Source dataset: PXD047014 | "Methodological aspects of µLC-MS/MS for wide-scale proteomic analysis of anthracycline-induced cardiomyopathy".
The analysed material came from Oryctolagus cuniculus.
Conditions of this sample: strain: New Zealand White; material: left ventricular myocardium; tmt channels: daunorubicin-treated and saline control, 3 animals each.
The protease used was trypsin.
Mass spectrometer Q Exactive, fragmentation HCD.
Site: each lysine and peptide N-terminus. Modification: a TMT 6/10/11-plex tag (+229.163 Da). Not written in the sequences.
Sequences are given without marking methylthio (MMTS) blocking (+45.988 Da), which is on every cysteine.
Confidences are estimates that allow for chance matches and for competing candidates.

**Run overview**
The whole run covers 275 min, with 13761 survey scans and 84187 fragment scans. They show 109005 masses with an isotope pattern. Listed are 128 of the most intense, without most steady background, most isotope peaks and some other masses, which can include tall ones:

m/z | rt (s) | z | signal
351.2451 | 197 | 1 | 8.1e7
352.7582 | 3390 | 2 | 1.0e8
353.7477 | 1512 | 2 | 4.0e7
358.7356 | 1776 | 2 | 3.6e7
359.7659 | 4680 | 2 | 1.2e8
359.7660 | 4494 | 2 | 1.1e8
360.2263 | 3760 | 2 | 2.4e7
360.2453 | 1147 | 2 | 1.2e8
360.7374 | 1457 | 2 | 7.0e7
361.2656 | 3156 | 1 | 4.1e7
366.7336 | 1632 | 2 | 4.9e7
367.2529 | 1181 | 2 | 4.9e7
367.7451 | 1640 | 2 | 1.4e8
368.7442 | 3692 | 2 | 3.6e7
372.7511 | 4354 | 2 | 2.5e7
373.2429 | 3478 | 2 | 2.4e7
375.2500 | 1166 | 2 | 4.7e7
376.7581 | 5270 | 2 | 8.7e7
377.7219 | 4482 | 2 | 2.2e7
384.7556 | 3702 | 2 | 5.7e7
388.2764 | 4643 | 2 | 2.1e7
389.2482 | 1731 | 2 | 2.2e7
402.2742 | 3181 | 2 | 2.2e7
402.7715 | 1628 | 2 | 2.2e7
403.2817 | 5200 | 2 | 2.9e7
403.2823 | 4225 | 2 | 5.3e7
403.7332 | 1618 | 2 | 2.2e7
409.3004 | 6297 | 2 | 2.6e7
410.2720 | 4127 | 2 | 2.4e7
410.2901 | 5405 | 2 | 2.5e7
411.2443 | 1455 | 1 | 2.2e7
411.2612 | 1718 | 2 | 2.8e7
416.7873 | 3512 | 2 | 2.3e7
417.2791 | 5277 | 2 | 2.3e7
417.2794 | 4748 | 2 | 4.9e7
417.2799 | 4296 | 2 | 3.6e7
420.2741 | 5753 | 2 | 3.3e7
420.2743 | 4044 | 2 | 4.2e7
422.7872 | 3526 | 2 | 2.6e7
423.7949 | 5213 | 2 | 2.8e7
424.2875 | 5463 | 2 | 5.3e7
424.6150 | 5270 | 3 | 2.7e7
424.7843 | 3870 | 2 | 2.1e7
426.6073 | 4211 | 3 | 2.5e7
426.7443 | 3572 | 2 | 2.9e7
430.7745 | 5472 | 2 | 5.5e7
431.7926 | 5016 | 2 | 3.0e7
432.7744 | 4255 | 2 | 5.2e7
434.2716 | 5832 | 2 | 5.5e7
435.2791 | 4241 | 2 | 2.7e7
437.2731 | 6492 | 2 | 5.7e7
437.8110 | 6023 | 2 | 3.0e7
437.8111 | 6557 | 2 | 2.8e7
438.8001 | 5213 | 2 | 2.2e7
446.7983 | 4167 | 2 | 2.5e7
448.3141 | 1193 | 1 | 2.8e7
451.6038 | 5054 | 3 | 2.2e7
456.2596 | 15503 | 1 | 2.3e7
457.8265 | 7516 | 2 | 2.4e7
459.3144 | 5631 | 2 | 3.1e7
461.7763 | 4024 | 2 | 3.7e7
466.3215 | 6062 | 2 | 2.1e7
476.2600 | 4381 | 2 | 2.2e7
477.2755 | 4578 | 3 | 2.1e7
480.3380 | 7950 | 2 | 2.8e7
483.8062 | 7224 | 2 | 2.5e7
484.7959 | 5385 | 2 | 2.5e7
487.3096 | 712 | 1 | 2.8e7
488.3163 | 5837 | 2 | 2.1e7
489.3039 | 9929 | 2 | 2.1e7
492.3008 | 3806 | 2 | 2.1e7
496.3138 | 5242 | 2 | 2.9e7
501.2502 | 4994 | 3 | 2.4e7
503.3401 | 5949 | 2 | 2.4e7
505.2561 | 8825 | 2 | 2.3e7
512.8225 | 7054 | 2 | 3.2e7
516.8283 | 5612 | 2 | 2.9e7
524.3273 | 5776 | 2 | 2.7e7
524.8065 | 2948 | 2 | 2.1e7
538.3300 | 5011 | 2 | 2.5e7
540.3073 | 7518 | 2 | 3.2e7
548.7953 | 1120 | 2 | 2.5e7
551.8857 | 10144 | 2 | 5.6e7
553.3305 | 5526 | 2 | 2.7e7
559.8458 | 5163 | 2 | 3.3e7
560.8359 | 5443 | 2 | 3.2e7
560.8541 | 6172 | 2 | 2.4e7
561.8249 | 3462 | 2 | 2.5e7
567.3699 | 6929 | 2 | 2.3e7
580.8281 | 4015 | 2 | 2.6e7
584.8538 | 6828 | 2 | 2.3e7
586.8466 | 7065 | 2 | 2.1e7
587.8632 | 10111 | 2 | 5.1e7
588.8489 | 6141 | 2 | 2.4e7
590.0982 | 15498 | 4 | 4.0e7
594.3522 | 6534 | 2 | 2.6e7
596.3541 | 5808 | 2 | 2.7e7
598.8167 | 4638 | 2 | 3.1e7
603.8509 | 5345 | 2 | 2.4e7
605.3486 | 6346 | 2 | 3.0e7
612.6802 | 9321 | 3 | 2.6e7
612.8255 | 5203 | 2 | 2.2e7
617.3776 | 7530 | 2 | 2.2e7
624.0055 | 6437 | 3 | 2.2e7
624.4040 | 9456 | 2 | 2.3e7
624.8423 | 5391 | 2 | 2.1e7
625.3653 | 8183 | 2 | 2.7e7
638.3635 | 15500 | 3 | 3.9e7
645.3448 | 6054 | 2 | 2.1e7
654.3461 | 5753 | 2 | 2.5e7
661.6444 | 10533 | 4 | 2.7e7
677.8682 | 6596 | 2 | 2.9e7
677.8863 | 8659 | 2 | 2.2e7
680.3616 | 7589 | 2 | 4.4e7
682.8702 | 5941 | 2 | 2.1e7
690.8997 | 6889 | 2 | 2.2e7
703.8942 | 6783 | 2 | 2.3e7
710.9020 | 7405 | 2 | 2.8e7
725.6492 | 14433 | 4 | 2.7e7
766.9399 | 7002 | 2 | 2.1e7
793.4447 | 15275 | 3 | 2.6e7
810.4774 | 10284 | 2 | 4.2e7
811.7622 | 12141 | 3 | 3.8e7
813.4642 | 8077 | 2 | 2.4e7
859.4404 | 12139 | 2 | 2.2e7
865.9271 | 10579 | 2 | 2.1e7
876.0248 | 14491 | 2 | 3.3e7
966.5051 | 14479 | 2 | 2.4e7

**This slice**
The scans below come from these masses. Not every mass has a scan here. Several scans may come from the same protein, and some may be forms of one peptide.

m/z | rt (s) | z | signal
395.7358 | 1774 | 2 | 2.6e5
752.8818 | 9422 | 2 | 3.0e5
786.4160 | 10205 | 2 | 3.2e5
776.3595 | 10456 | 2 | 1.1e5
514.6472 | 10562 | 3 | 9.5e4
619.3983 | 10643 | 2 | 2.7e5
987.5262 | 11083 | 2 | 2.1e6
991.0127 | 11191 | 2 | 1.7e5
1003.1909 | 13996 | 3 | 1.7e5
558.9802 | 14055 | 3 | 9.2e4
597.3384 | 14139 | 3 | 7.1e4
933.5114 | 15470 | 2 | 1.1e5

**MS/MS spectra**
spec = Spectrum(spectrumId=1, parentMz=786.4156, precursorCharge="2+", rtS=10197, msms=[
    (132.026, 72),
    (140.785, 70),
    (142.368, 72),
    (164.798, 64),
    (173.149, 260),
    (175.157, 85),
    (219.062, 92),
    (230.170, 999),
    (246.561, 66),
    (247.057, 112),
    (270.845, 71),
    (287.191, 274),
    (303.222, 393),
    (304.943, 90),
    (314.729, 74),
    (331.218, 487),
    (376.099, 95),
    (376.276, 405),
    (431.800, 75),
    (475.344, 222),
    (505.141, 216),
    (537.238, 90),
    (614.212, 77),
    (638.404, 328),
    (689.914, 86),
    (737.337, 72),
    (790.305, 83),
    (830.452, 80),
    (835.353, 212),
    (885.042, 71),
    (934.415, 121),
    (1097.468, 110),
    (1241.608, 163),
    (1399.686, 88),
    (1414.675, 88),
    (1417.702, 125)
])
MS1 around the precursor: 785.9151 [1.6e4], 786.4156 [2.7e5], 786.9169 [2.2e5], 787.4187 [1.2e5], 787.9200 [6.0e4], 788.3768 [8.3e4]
Fragment ions:
376.276,y1 +K
475.344,y2 +V
638.404,y3 +Y
1241.608,y8
331.218,b1 +T
835.353,b5
934.415,b6 +V
1097.468,b7 +Y
303.222,a1
219.062,internal-PC-CO
247.057,internal-PC
376.099,internal-PCE
505.141,internal-PCEE
230.170,intact tag
Assignment: TPCEEVYVK
Est. probability: 99%
Runners-up: -
Source protein: Filamin C (FLNC, A0A5F9DNN5)

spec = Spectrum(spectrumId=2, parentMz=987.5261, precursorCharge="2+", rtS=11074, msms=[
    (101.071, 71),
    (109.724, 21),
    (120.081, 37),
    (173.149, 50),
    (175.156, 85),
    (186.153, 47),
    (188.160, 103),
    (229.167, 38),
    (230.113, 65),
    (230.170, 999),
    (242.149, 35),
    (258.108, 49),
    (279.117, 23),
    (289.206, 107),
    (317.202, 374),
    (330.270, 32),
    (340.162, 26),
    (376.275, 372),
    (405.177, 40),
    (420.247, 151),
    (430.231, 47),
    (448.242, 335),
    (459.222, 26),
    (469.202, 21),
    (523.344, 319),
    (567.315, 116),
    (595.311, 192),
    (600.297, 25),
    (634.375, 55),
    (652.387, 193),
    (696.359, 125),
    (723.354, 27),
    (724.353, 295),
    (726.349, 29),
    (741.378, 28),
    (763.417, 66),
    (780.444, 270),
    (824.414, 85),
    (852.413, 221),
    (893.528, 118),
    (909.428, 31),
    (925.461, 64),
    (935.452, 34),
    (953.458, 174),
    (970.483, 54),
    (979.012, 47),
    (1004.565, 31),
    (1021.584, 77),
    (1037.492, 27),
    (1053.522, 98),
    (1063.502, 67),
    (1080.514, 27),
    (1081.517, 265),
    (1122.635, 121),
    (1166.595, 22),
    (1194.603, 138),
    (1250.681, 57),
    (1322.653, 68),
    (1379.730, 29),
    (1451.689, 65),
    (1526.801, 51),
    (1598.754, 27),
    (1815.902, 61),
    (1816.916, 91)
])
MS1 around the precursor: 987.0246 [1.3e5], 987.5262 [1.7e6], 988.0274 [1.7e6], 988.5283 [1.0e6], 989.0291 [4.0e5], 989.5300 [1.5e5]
Fragment ions:
376.275,y1 +K
523.344,y2 +F
652.387,y3 +E
780.444,y4 +Q
893.528,y5 +L
1081.517,b7
1194.603,b8 +L
1322.653,b9 +Q
1451.689,b10 +E
726.349,b10++
1598.754,b11 +F
634.375,y3-H2O
763.417,y4-NH3
1063.502,b7-H2O
1166.595,a8
979.012,precursor-NH3++
405.177,internal-QEF
101.071,imm(Q)
120.081,imm(F)
230.170,intact tag
Assignment: HFPMDHSLQEFK
Est. probability: 45%
Runners-up: -
Source protein: Phosphatidylinositol 3,4,5-trisphosphate-dependent Rac exchanger 1 protein (PREX1, G1T3T5), if the peptide is right

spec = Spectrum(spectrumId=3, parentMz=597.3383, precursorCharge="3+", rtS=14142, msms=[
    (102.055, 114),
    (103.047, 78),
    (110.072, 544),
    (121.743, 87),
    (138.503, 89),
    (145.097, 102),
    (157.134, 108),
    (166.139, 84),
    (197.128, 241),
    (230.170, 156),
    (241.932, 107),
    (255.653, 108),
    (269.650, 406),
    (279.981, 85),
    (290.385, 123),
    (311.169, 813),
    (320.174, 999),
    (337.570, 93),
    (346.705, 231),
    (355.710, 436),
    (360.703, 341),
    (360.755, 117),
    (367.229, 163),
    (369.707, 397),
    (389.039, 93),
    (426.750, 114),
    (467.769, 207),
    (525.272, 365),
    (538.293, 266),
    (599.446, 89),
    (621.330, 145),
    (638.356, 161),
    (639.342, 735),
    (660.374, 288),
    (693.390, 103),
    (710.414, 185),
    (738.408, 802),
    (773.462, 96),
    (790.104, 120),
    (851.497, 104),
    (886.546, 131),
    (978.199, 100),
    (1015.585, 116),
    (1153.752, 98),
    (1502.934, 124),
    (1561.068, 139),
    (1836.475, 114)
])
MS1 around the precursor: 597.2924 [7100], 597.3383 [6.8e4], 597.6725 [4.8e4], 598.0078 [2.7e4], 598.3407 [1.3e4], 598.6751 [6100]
Fragment ions:
525.272,y2 +CK
638.356,y3 +I
660.374,b4
773.462,b5 +L
886.546,b6 +I
1015.585,b7 +E
621.330,y3-NH3
311.169,y3-NH3++
102.055,imm(E)
110.072,imm(H)
230.170,intact tag
Assignment: LSTELIEHICK
Est. probability: 99%
Runners-up: -
Source protein: Interferon-induced GTP-binding protein Mx1 (A0A5F9C4L7)

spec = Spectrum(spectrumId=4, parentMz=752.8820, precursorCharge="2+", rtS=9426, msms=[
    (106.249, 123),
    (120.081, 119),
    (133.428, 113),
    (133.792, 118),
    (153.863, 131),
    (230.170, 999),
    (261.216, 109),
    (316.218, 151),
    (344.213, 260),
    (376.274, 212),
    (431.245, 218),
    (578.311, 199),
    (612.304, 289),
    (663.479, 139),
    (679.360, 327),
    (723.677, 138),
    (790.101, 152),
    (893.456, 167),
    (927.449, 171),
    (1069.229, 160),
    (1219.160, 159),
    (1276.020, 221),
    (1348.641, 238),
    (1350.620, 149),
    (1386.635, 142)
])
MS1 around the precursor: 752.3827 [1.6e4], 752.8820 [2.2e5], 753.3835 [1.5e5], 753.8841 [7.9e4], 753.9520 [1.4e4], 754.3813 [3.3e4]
Fragment ions:
376.274,y1 +K
612.304,y3 +CS
927.449,y6 +TVD
344.213,b1 +N
431.245,b2 +S
578.311,b3 +F
679.360,b4 +T
893.456,b6 +VD
316.218,a1
120.081,imm(F)
230.170,intact tag
Assignment: NSFTVDCSK
Est. probability: 99%
Runners-up: -
Source protein: Filamin C (FLNC, A0A5F9DNN5)

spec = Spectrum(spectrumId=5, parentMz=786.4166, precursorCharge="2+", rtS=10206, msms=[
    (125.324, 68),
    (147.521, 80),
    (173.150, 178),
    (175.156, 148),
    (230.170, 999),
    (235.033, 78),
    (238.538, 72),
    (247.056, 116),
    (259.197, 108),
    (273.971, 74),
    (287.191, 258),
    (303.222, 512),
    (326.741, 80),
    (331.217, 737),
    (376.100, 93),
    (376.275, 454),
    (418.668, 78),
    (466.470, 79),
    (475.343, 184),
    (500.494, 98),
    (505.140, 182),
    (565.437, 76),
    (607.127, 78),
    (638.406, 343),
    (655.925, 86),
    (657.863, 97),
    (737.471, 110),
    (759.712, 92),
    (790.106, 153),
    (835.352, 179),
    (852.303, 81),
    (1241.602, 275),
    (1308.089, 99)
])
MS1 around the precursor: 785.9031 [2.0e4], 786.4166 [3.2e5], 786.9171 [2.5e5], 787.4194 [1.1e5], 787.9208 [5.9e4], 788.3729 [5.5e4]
The same precursor as scan 1 and at about the same time. Recurring here: scan 1's b1, b5, y1, y2, y3 and y8.
Fragment ions:
376.275,y1 +K
475.343,y2 +V
638.406,y3 +Y
737.471,y4 +V
1241.602,y8
331.217,b1 +T
835.352,b5
303.222,a1
247.056,internal-PC
376.100,internal-PCE
505.140,internal-PCEE
230.170,intact tag
Assignment: TPCEEVYVK
Est. probability: 99%
Runners-up: -
Source protein: Filamin C (FLNC, A0A5F9DNN5)

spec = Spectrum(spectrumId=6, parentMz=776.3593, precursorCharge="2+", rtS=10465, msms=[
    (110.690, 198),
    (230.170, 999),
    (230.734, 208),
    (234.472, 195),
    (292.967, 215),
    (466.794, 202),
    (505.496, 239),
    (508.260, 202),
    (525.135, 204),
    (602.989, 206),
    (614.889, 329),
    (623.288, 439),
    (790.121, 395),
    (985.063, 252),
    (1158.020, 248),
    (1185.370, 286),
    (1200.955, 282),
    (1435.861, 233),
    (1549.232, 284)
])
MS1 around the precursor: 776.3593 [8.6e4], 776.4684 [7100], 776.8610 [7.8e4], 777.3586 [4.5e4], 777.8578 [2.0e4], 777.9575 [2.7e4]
Fragment ions:
508.260,b2 +YD
623.288,b3 +D
230.170,intact tag
Assignment: YDDMAACMK
Est. probability: 30%
Runners-up: -
Source protein: Tyrosine 3-monooxygenase/tryptophan 5-monooxygenase activation protein zeta (YWHAZ, G1SDY5), if the peptide is right

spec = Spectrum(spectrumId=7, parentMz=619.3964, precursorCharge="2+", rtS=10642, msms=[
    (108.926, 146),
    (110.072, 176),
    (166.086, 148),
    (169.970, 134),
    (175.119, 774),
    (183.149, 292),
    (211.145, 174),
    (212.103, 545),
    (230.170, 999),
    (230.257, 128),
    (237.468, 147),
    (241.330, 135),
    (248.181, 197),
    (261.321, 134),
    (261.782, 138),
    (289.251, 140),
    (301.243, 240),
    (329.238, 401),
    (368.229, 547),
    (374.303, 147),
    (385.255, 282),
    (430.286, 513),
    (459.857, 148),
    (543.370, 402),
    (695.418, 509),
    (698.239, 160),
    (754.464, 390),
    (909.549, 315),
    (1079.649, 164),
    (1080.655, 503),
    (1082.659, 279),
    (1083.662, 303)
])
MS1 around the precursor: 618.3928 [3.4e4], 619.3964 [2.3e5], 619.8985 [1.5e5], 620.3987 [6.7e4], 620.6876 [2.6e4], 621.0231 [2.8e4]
Fragment ions:
175.119,y1 +R
385.255,y3 +PI
695.418,y6 +PNV
909.549,y8 +TI
329.238,b1 +V
430.286,b2 +T
543.370,b3 +I
754.464,b5 +PN
368.229,y3-NH3
301.243,a1
183.149,internal-IP-CO
211.145,internal-IP
212.103,internal-PN
230.170,intact tag
Assignment: VTIPNVPIR
Est. probability: 99%
Runners-up: -
Source protein: Adiponectin D (ADID, A0A3B0J243)

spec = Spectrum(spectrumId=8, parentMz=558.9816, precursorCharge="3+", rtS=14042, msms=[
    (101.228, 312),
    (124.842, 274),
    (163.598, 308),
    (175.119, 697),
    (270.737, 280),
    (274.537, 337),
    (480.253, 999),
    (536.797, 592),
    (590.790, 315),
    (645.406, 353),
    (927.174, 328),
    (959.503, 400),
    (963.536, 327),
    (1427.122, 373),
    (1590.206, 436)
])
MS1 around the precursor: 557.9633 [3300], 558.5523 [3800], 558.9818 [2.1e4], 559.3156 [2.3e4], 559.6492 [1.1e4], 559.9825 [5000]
Fragment ions:
175.119,y1 +R
959.503,b6
480.253,b6++
536.797,b7++ +L
Assignment: VRPCIDLIDSLR
Est. probability: 90%
Runners-up: -
Source protein: Interferon-induced GTP-binding protein Mx1 (A0A5F9C4L7)

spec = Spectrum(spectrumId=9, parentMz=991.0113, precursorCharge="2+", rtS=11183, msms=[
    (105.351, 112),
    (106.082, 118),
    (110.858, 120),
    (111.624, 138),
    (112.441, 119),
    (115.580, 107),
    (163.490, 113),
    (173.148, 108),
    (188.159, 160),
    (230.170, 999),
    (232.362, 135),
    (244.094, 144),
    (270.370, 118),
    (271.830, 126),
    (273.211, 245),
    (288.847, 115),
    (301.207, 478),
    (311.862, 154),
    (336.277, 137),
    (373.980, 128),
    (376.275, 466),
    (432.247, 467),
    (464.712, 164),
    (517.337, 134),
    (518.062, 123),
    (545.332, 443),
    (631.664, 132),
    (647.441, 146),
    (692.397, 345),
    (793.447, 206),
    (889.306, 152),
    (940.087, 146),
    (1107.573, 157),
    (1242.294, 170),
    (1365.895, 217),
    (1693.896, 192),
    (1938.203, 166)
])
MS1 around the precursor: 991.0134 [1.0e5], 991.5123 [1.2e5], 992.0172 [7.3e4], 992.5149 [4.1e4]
Fragment ions:
376.275,y1 +K
301.207,b1 +A
432.247,b2 +M
545.332,b3 +L
692.397,b4 +F
793.447,b5 +T
273.211,a1
517.337,a3
230.170,intact tag
Assignment: AMLFTYDQYQDK
Est. probability: 99%
Runners-up: -
Source protein: Adiponectin D (ADID, A0A3B0J243)

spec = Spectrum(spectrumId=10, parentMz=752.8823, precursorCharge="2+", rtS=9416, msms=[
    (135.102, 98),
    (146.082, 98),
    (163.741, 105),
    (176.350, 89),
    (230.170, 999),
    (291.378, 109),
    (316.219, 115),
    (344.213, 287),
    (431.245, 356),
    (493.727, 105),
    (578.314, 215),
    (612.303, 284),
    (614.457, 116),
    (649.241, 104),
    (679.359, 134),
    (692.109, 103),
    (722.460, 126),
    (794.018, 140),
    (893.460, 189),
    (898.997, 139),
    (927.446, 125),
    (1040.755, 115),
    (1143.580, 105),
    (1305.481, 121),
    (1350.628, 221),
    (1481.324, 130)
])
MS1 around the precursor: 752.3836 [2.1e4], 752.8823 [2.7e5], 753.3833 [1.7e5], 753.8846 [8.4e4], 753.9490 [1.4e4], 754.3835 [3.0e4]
Same precursor as scan 4 and at about the same time. Recurring here: that scan's b1, b2, b3, b4, b6, y3 and y6.
Fragment ions:
612.303,y3 +CSK
927.446,y6 +TVD
344.213,b1 +N
431.245,b2 +S
578.314,b3 +F
679.359,b4 +T
893.460,b6 +VD
316.219,a1
230.170,intact tag
Assignment: NSFTVDCSK
Est. probability: 99%
Runners-up: -
Source protein: Filamin C (FLNC, A0A5F9DNN5)

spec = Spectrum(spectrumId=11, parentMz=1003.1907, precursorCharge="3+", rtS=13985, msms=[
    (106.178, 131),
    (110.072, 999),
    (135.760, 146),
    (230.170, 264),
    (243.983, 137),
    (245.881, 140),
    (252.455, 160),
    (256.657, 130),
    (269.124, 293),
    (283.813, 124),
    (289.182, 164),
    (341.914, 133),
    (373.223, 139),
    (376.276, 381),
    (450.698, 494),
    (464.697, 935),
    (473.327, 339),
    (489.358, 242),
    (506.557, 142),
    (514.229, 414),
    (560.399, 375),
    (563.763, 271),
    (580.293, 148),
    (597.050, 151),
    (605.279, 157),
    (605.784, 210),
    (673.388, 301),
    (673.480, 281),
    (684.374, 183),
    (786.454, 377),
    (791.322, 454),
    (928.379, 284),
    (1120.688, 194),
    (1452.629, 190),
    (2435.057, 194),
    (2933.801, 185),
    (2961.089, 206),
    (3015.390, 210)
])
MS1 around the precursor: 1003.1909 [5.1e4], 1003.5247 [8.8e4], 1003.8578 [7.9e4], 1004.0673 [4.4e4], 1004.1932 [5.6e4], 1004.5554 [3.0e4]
Fragment ions:
376.276,y1 +K
489.358,y2 +I
560.399,y3 +A
673.480,y4 +I
1120.688,y8
791.322,b5
928.379,b6 +H
464.697,b6++
514.229,b7++ +V
563.763,b8++ +V
605.279,b9-H2O++
269.124,internal-PGN
110.072,imm(H)
230.170,intact tag
605.784,b9-H2O++ isotope
Assignment: ECPEGHVVTYTPMAPGNYLIAIK
Est. probability: 90%
Runners-up: -
Source protein: Filamin C (FLNC, A0A5F9DNN5)

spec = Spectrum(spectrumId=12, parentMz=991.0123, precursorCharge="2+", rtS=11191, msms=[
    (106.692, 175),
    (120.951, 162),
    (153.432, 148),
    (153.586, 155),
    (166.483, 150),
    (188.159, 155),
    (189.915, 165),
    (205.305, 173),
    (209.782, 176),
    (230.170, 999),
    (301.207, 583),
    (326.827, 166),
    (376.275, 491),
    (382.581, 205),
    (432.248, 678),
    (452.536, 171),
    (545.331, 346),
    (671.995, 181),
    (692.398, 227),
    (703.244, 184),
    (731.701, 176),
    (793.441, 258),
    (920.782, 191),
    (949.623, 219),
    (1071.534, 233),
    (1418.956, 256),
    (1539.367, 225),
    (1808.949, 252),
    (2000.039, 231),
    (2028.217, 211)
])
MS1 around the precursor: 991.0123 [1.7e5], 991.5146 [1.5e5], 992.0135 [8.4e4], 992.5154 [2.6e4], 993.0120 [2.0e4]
The same precursor as scan 9 and at about the same time. Shared peaks include scan 9's b1, b2, b3, b4, b5 and y1.
Fragment ions:
376.275,y1 +K
301.207,b1 +A
432.248,b2 +M
545.331,b3 +L
692.398,b4 +F
793.441,b5 +T
1071.534,b7 +YD
230.170,intact tag
Assignment: AMLFTYDQYQDK
Est. probability: 99%
Runners-up: -
Source protein: Adiponectin D (ADID, A0A3B0J243)

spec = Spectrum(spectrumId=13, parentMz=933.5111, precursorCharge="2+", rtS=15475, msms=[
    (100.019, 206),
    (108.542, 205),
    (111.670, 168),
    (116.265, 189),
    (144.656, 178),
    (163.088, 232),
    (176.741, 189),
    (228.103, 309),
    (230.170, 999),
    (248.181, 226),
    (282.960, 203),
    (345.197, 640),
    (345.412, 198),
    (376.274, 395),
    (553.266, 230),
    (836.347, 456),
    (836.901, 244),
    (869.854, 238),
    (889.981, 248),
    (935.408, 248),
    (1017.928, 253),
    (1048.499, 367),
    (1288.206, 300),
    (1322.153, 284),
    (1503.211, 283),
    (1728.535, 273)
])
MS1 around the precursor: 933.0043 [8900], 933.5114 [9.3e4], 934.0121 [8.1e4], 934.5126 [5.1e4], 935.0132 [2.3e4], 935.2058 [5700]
Fragment ions:
376.274,y1 +K
345.197,b1 +D
836.347,b5
935.408,b6 +V
1048.499,b7 +L
230.170,intact tag
Assignment: DICNDVLSLLEK
Est. probability: 90%
Runners-up: -
Source protein: Tyrosine 3-monooxygenase/tryptophan 5-monooxygenase activation protein zeta (YWHAZ, G1SDY5)

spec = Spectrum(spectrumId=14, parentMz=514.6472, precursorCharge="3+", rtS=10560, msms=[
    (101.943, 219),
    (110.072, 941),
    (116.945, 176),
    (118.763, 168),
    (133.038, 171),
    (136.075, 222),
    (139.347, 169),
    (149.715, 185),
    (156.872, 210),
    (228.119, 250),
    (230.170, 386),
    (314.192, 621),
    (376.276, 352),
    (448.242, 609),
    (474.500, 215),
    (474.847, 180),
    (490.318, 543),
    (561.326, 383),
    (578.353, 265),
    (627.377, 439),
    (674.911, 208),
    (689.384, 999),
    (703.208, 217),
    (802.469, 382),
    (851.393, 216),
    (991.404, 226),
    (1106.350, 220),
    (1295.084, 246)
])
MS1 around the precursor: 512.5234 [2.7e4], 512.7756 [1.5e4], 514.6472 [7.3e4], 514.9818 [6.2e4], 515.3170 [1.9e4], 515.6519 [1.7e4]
Fragment ions:
376.276,y1 +K
490.318,y2 +N
627.377,y3 +H
314.192,y3++
448.242,b2 +SM
561.326,b3 +L
689.384,b4 +Q
802.469,b5 +L
110.072,imm(H)
230.170,intact tag
Assignment: SMLQLLHNK
Est. probability: 99%
Runners-up: -
Source protein: Interferon-induced GTP-binding protein Mx1 (A0A5F9C4L7)

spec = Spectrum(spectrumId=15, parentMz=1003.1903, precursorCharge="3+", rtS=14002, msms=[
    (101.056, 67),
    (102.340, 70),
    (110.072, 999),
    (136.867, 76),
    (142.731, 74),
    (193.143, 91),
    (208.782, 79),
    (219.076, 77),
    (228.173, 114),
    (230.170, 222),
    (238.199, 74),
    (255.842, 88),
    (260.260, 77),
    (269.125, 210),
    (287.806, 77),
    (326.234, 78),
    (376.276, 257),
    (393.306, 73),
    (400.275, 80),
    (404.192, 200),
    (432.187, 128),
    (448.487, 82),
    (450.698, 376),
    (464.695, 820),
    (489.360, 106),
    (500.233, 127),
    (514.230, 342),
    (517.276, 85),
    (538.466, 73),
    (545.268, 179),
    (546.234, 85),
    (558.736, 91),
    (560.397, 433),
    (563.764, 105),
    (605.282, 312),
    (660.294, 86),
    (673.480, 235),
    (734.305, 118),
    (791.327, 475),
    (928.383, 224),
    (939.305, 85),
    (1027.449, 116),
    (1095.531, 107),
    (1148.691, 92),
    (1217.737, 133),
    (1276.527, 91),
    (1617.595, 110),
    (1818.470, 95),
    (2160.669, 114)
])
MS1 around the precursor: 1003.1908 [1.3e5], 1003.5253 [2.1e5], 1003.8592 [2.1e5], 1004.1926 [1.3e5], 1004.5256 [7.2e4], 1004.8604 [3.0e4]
The same precursor as scan 11 and at about the same time. Shared peaks include that scan's b6, b6++, b7++, b8++, y1, y2, y3 and y4.
Fragment ions:
376.276,y1 +K
489.360,y2 +I
560.397,y3 +A
673.480,y4 +I
1217.737,y9
734.305,b4
791.327,b5 +G
928.383,b6 +H
464.695,b6++
1027.449,b7 +V
514.230,b7++
563.764,b8++ +V
605.282,b9-H2O++
269.125,internal-PGN
432.187,internal-PGNY
545.268,internal-PGNYL
110.072,imm(H)
230.170,intact tag
Assignment: ECPEGHVVTYTPMAPGNYLIAIK
Est. probability: 90%
Runners-up: -
Source protein: Filamin C (FLNC, A0A5F9DNN5)

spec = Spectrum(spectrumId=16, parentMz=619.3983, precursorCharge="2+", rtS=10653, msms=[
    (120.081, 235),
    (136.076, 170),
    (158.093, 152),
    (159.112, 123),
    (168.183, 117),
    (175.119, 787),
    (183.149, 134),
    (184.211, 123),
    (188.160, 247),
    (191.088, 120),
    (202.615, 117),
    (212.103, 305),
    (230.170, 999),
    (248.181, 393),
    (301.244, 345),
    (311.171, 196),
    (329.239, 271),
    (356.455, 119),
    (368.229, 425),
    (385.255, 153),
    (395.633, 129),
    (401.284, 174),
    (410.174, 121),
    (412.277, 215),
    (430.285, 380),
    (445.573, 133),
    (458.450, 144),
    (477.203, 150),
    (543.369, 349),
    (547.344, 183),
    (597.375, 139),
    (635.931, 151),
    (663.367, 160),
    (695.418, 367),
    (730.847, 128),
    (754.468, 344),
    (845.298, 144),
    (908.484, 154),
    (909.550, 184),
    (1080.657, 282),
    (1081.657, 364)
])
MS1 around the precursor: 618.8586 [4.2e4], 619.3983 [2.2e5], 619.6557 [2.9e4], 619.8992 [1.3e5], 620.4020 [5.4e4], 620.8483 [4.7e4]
The same precursor as scan 7 and at about the same time. The peaks in common include that scan's b1, b2, b3, b5, y1, y3, y6 and y8.
Fragment ions:
175.119,y1 +R
385.255,y3 +PI
695.418,y6 +PNV
909.550,y8 +TI
329.239,b1 +V
430.285,b2 +T
543.369,b3 +I
754.468,b5 +PN
158.093,y1-NH3
368.229,y3-NH3
412.277,b2-H2O
301.244,a1
212.103,internal-PN
311.171,internal-PNV
230.170,intact tag
Assignment: VTIPNVPIR
Est. probability: 98%
Runners-up: -
Source protein: Adiponectin D (ADID, A0A3B0J243)

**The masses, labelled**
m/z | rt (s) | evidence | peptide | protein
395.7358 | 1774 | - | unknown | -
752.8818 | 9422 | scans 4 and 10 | NSFTVDCSK | FLNC
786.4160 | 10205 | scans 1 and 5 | TPCEEVYVK | FLNC
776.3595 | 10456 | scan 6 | YDDMAACMK (only a guess) | YWHAZ, if the peptide is right
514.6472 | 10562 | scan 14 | SMLQLLHNK | Interferon-induced GTP-binding protein Mx1 (A0A5F9C4L7)
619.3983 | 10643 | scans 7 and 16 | VTIPNVPIR | ADID
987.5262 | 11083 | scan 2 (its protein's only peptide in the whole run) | HFPMDHSLQEFK (only a guess) | PREX1, if the peptide is right (rests on one peptide)
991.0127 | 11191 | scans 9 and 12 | AMLFTYDQYQDK | ADID
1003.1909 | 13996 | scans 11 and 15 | ECPEGHVVTYTPMAPGNYLIAIK | FLNC
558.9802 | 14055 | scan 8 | VRPCIDLIDSLR | Interferon-induced GTP-binding protein Mx1 (A0A5F9C4L7)
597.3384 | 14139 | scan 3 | LSTELIEHICK | Interferon-induced GTP-binding protein Mx1 (A0A5F9C4L7)
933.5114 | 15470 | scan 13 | DICNDVLSLLEK | YWHAZ

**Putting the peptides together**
- Scans 1, 4, 5, 10, 11 and 15: 3 peptides of Filamin C (FLNC, A0A5F9DNN5). These scans cover residues 2457-2479, 2557-2565 and 2580-2588 of its 2628 residues.
- Scans 3, 8 and 14: 3 peptides of Interferon-induced GTP-binding protein Mx1 (A0A5F9C4L7). These scans cover residues 49-60, 327-337 and 616-624 of its 695 residues.
- Scans 7, 9, 12 and 16: 2 peptides of Adiponectin D (ADID, A0A3B0J243). These scans cover residues 133-141 and 191-202 of its 254 residues.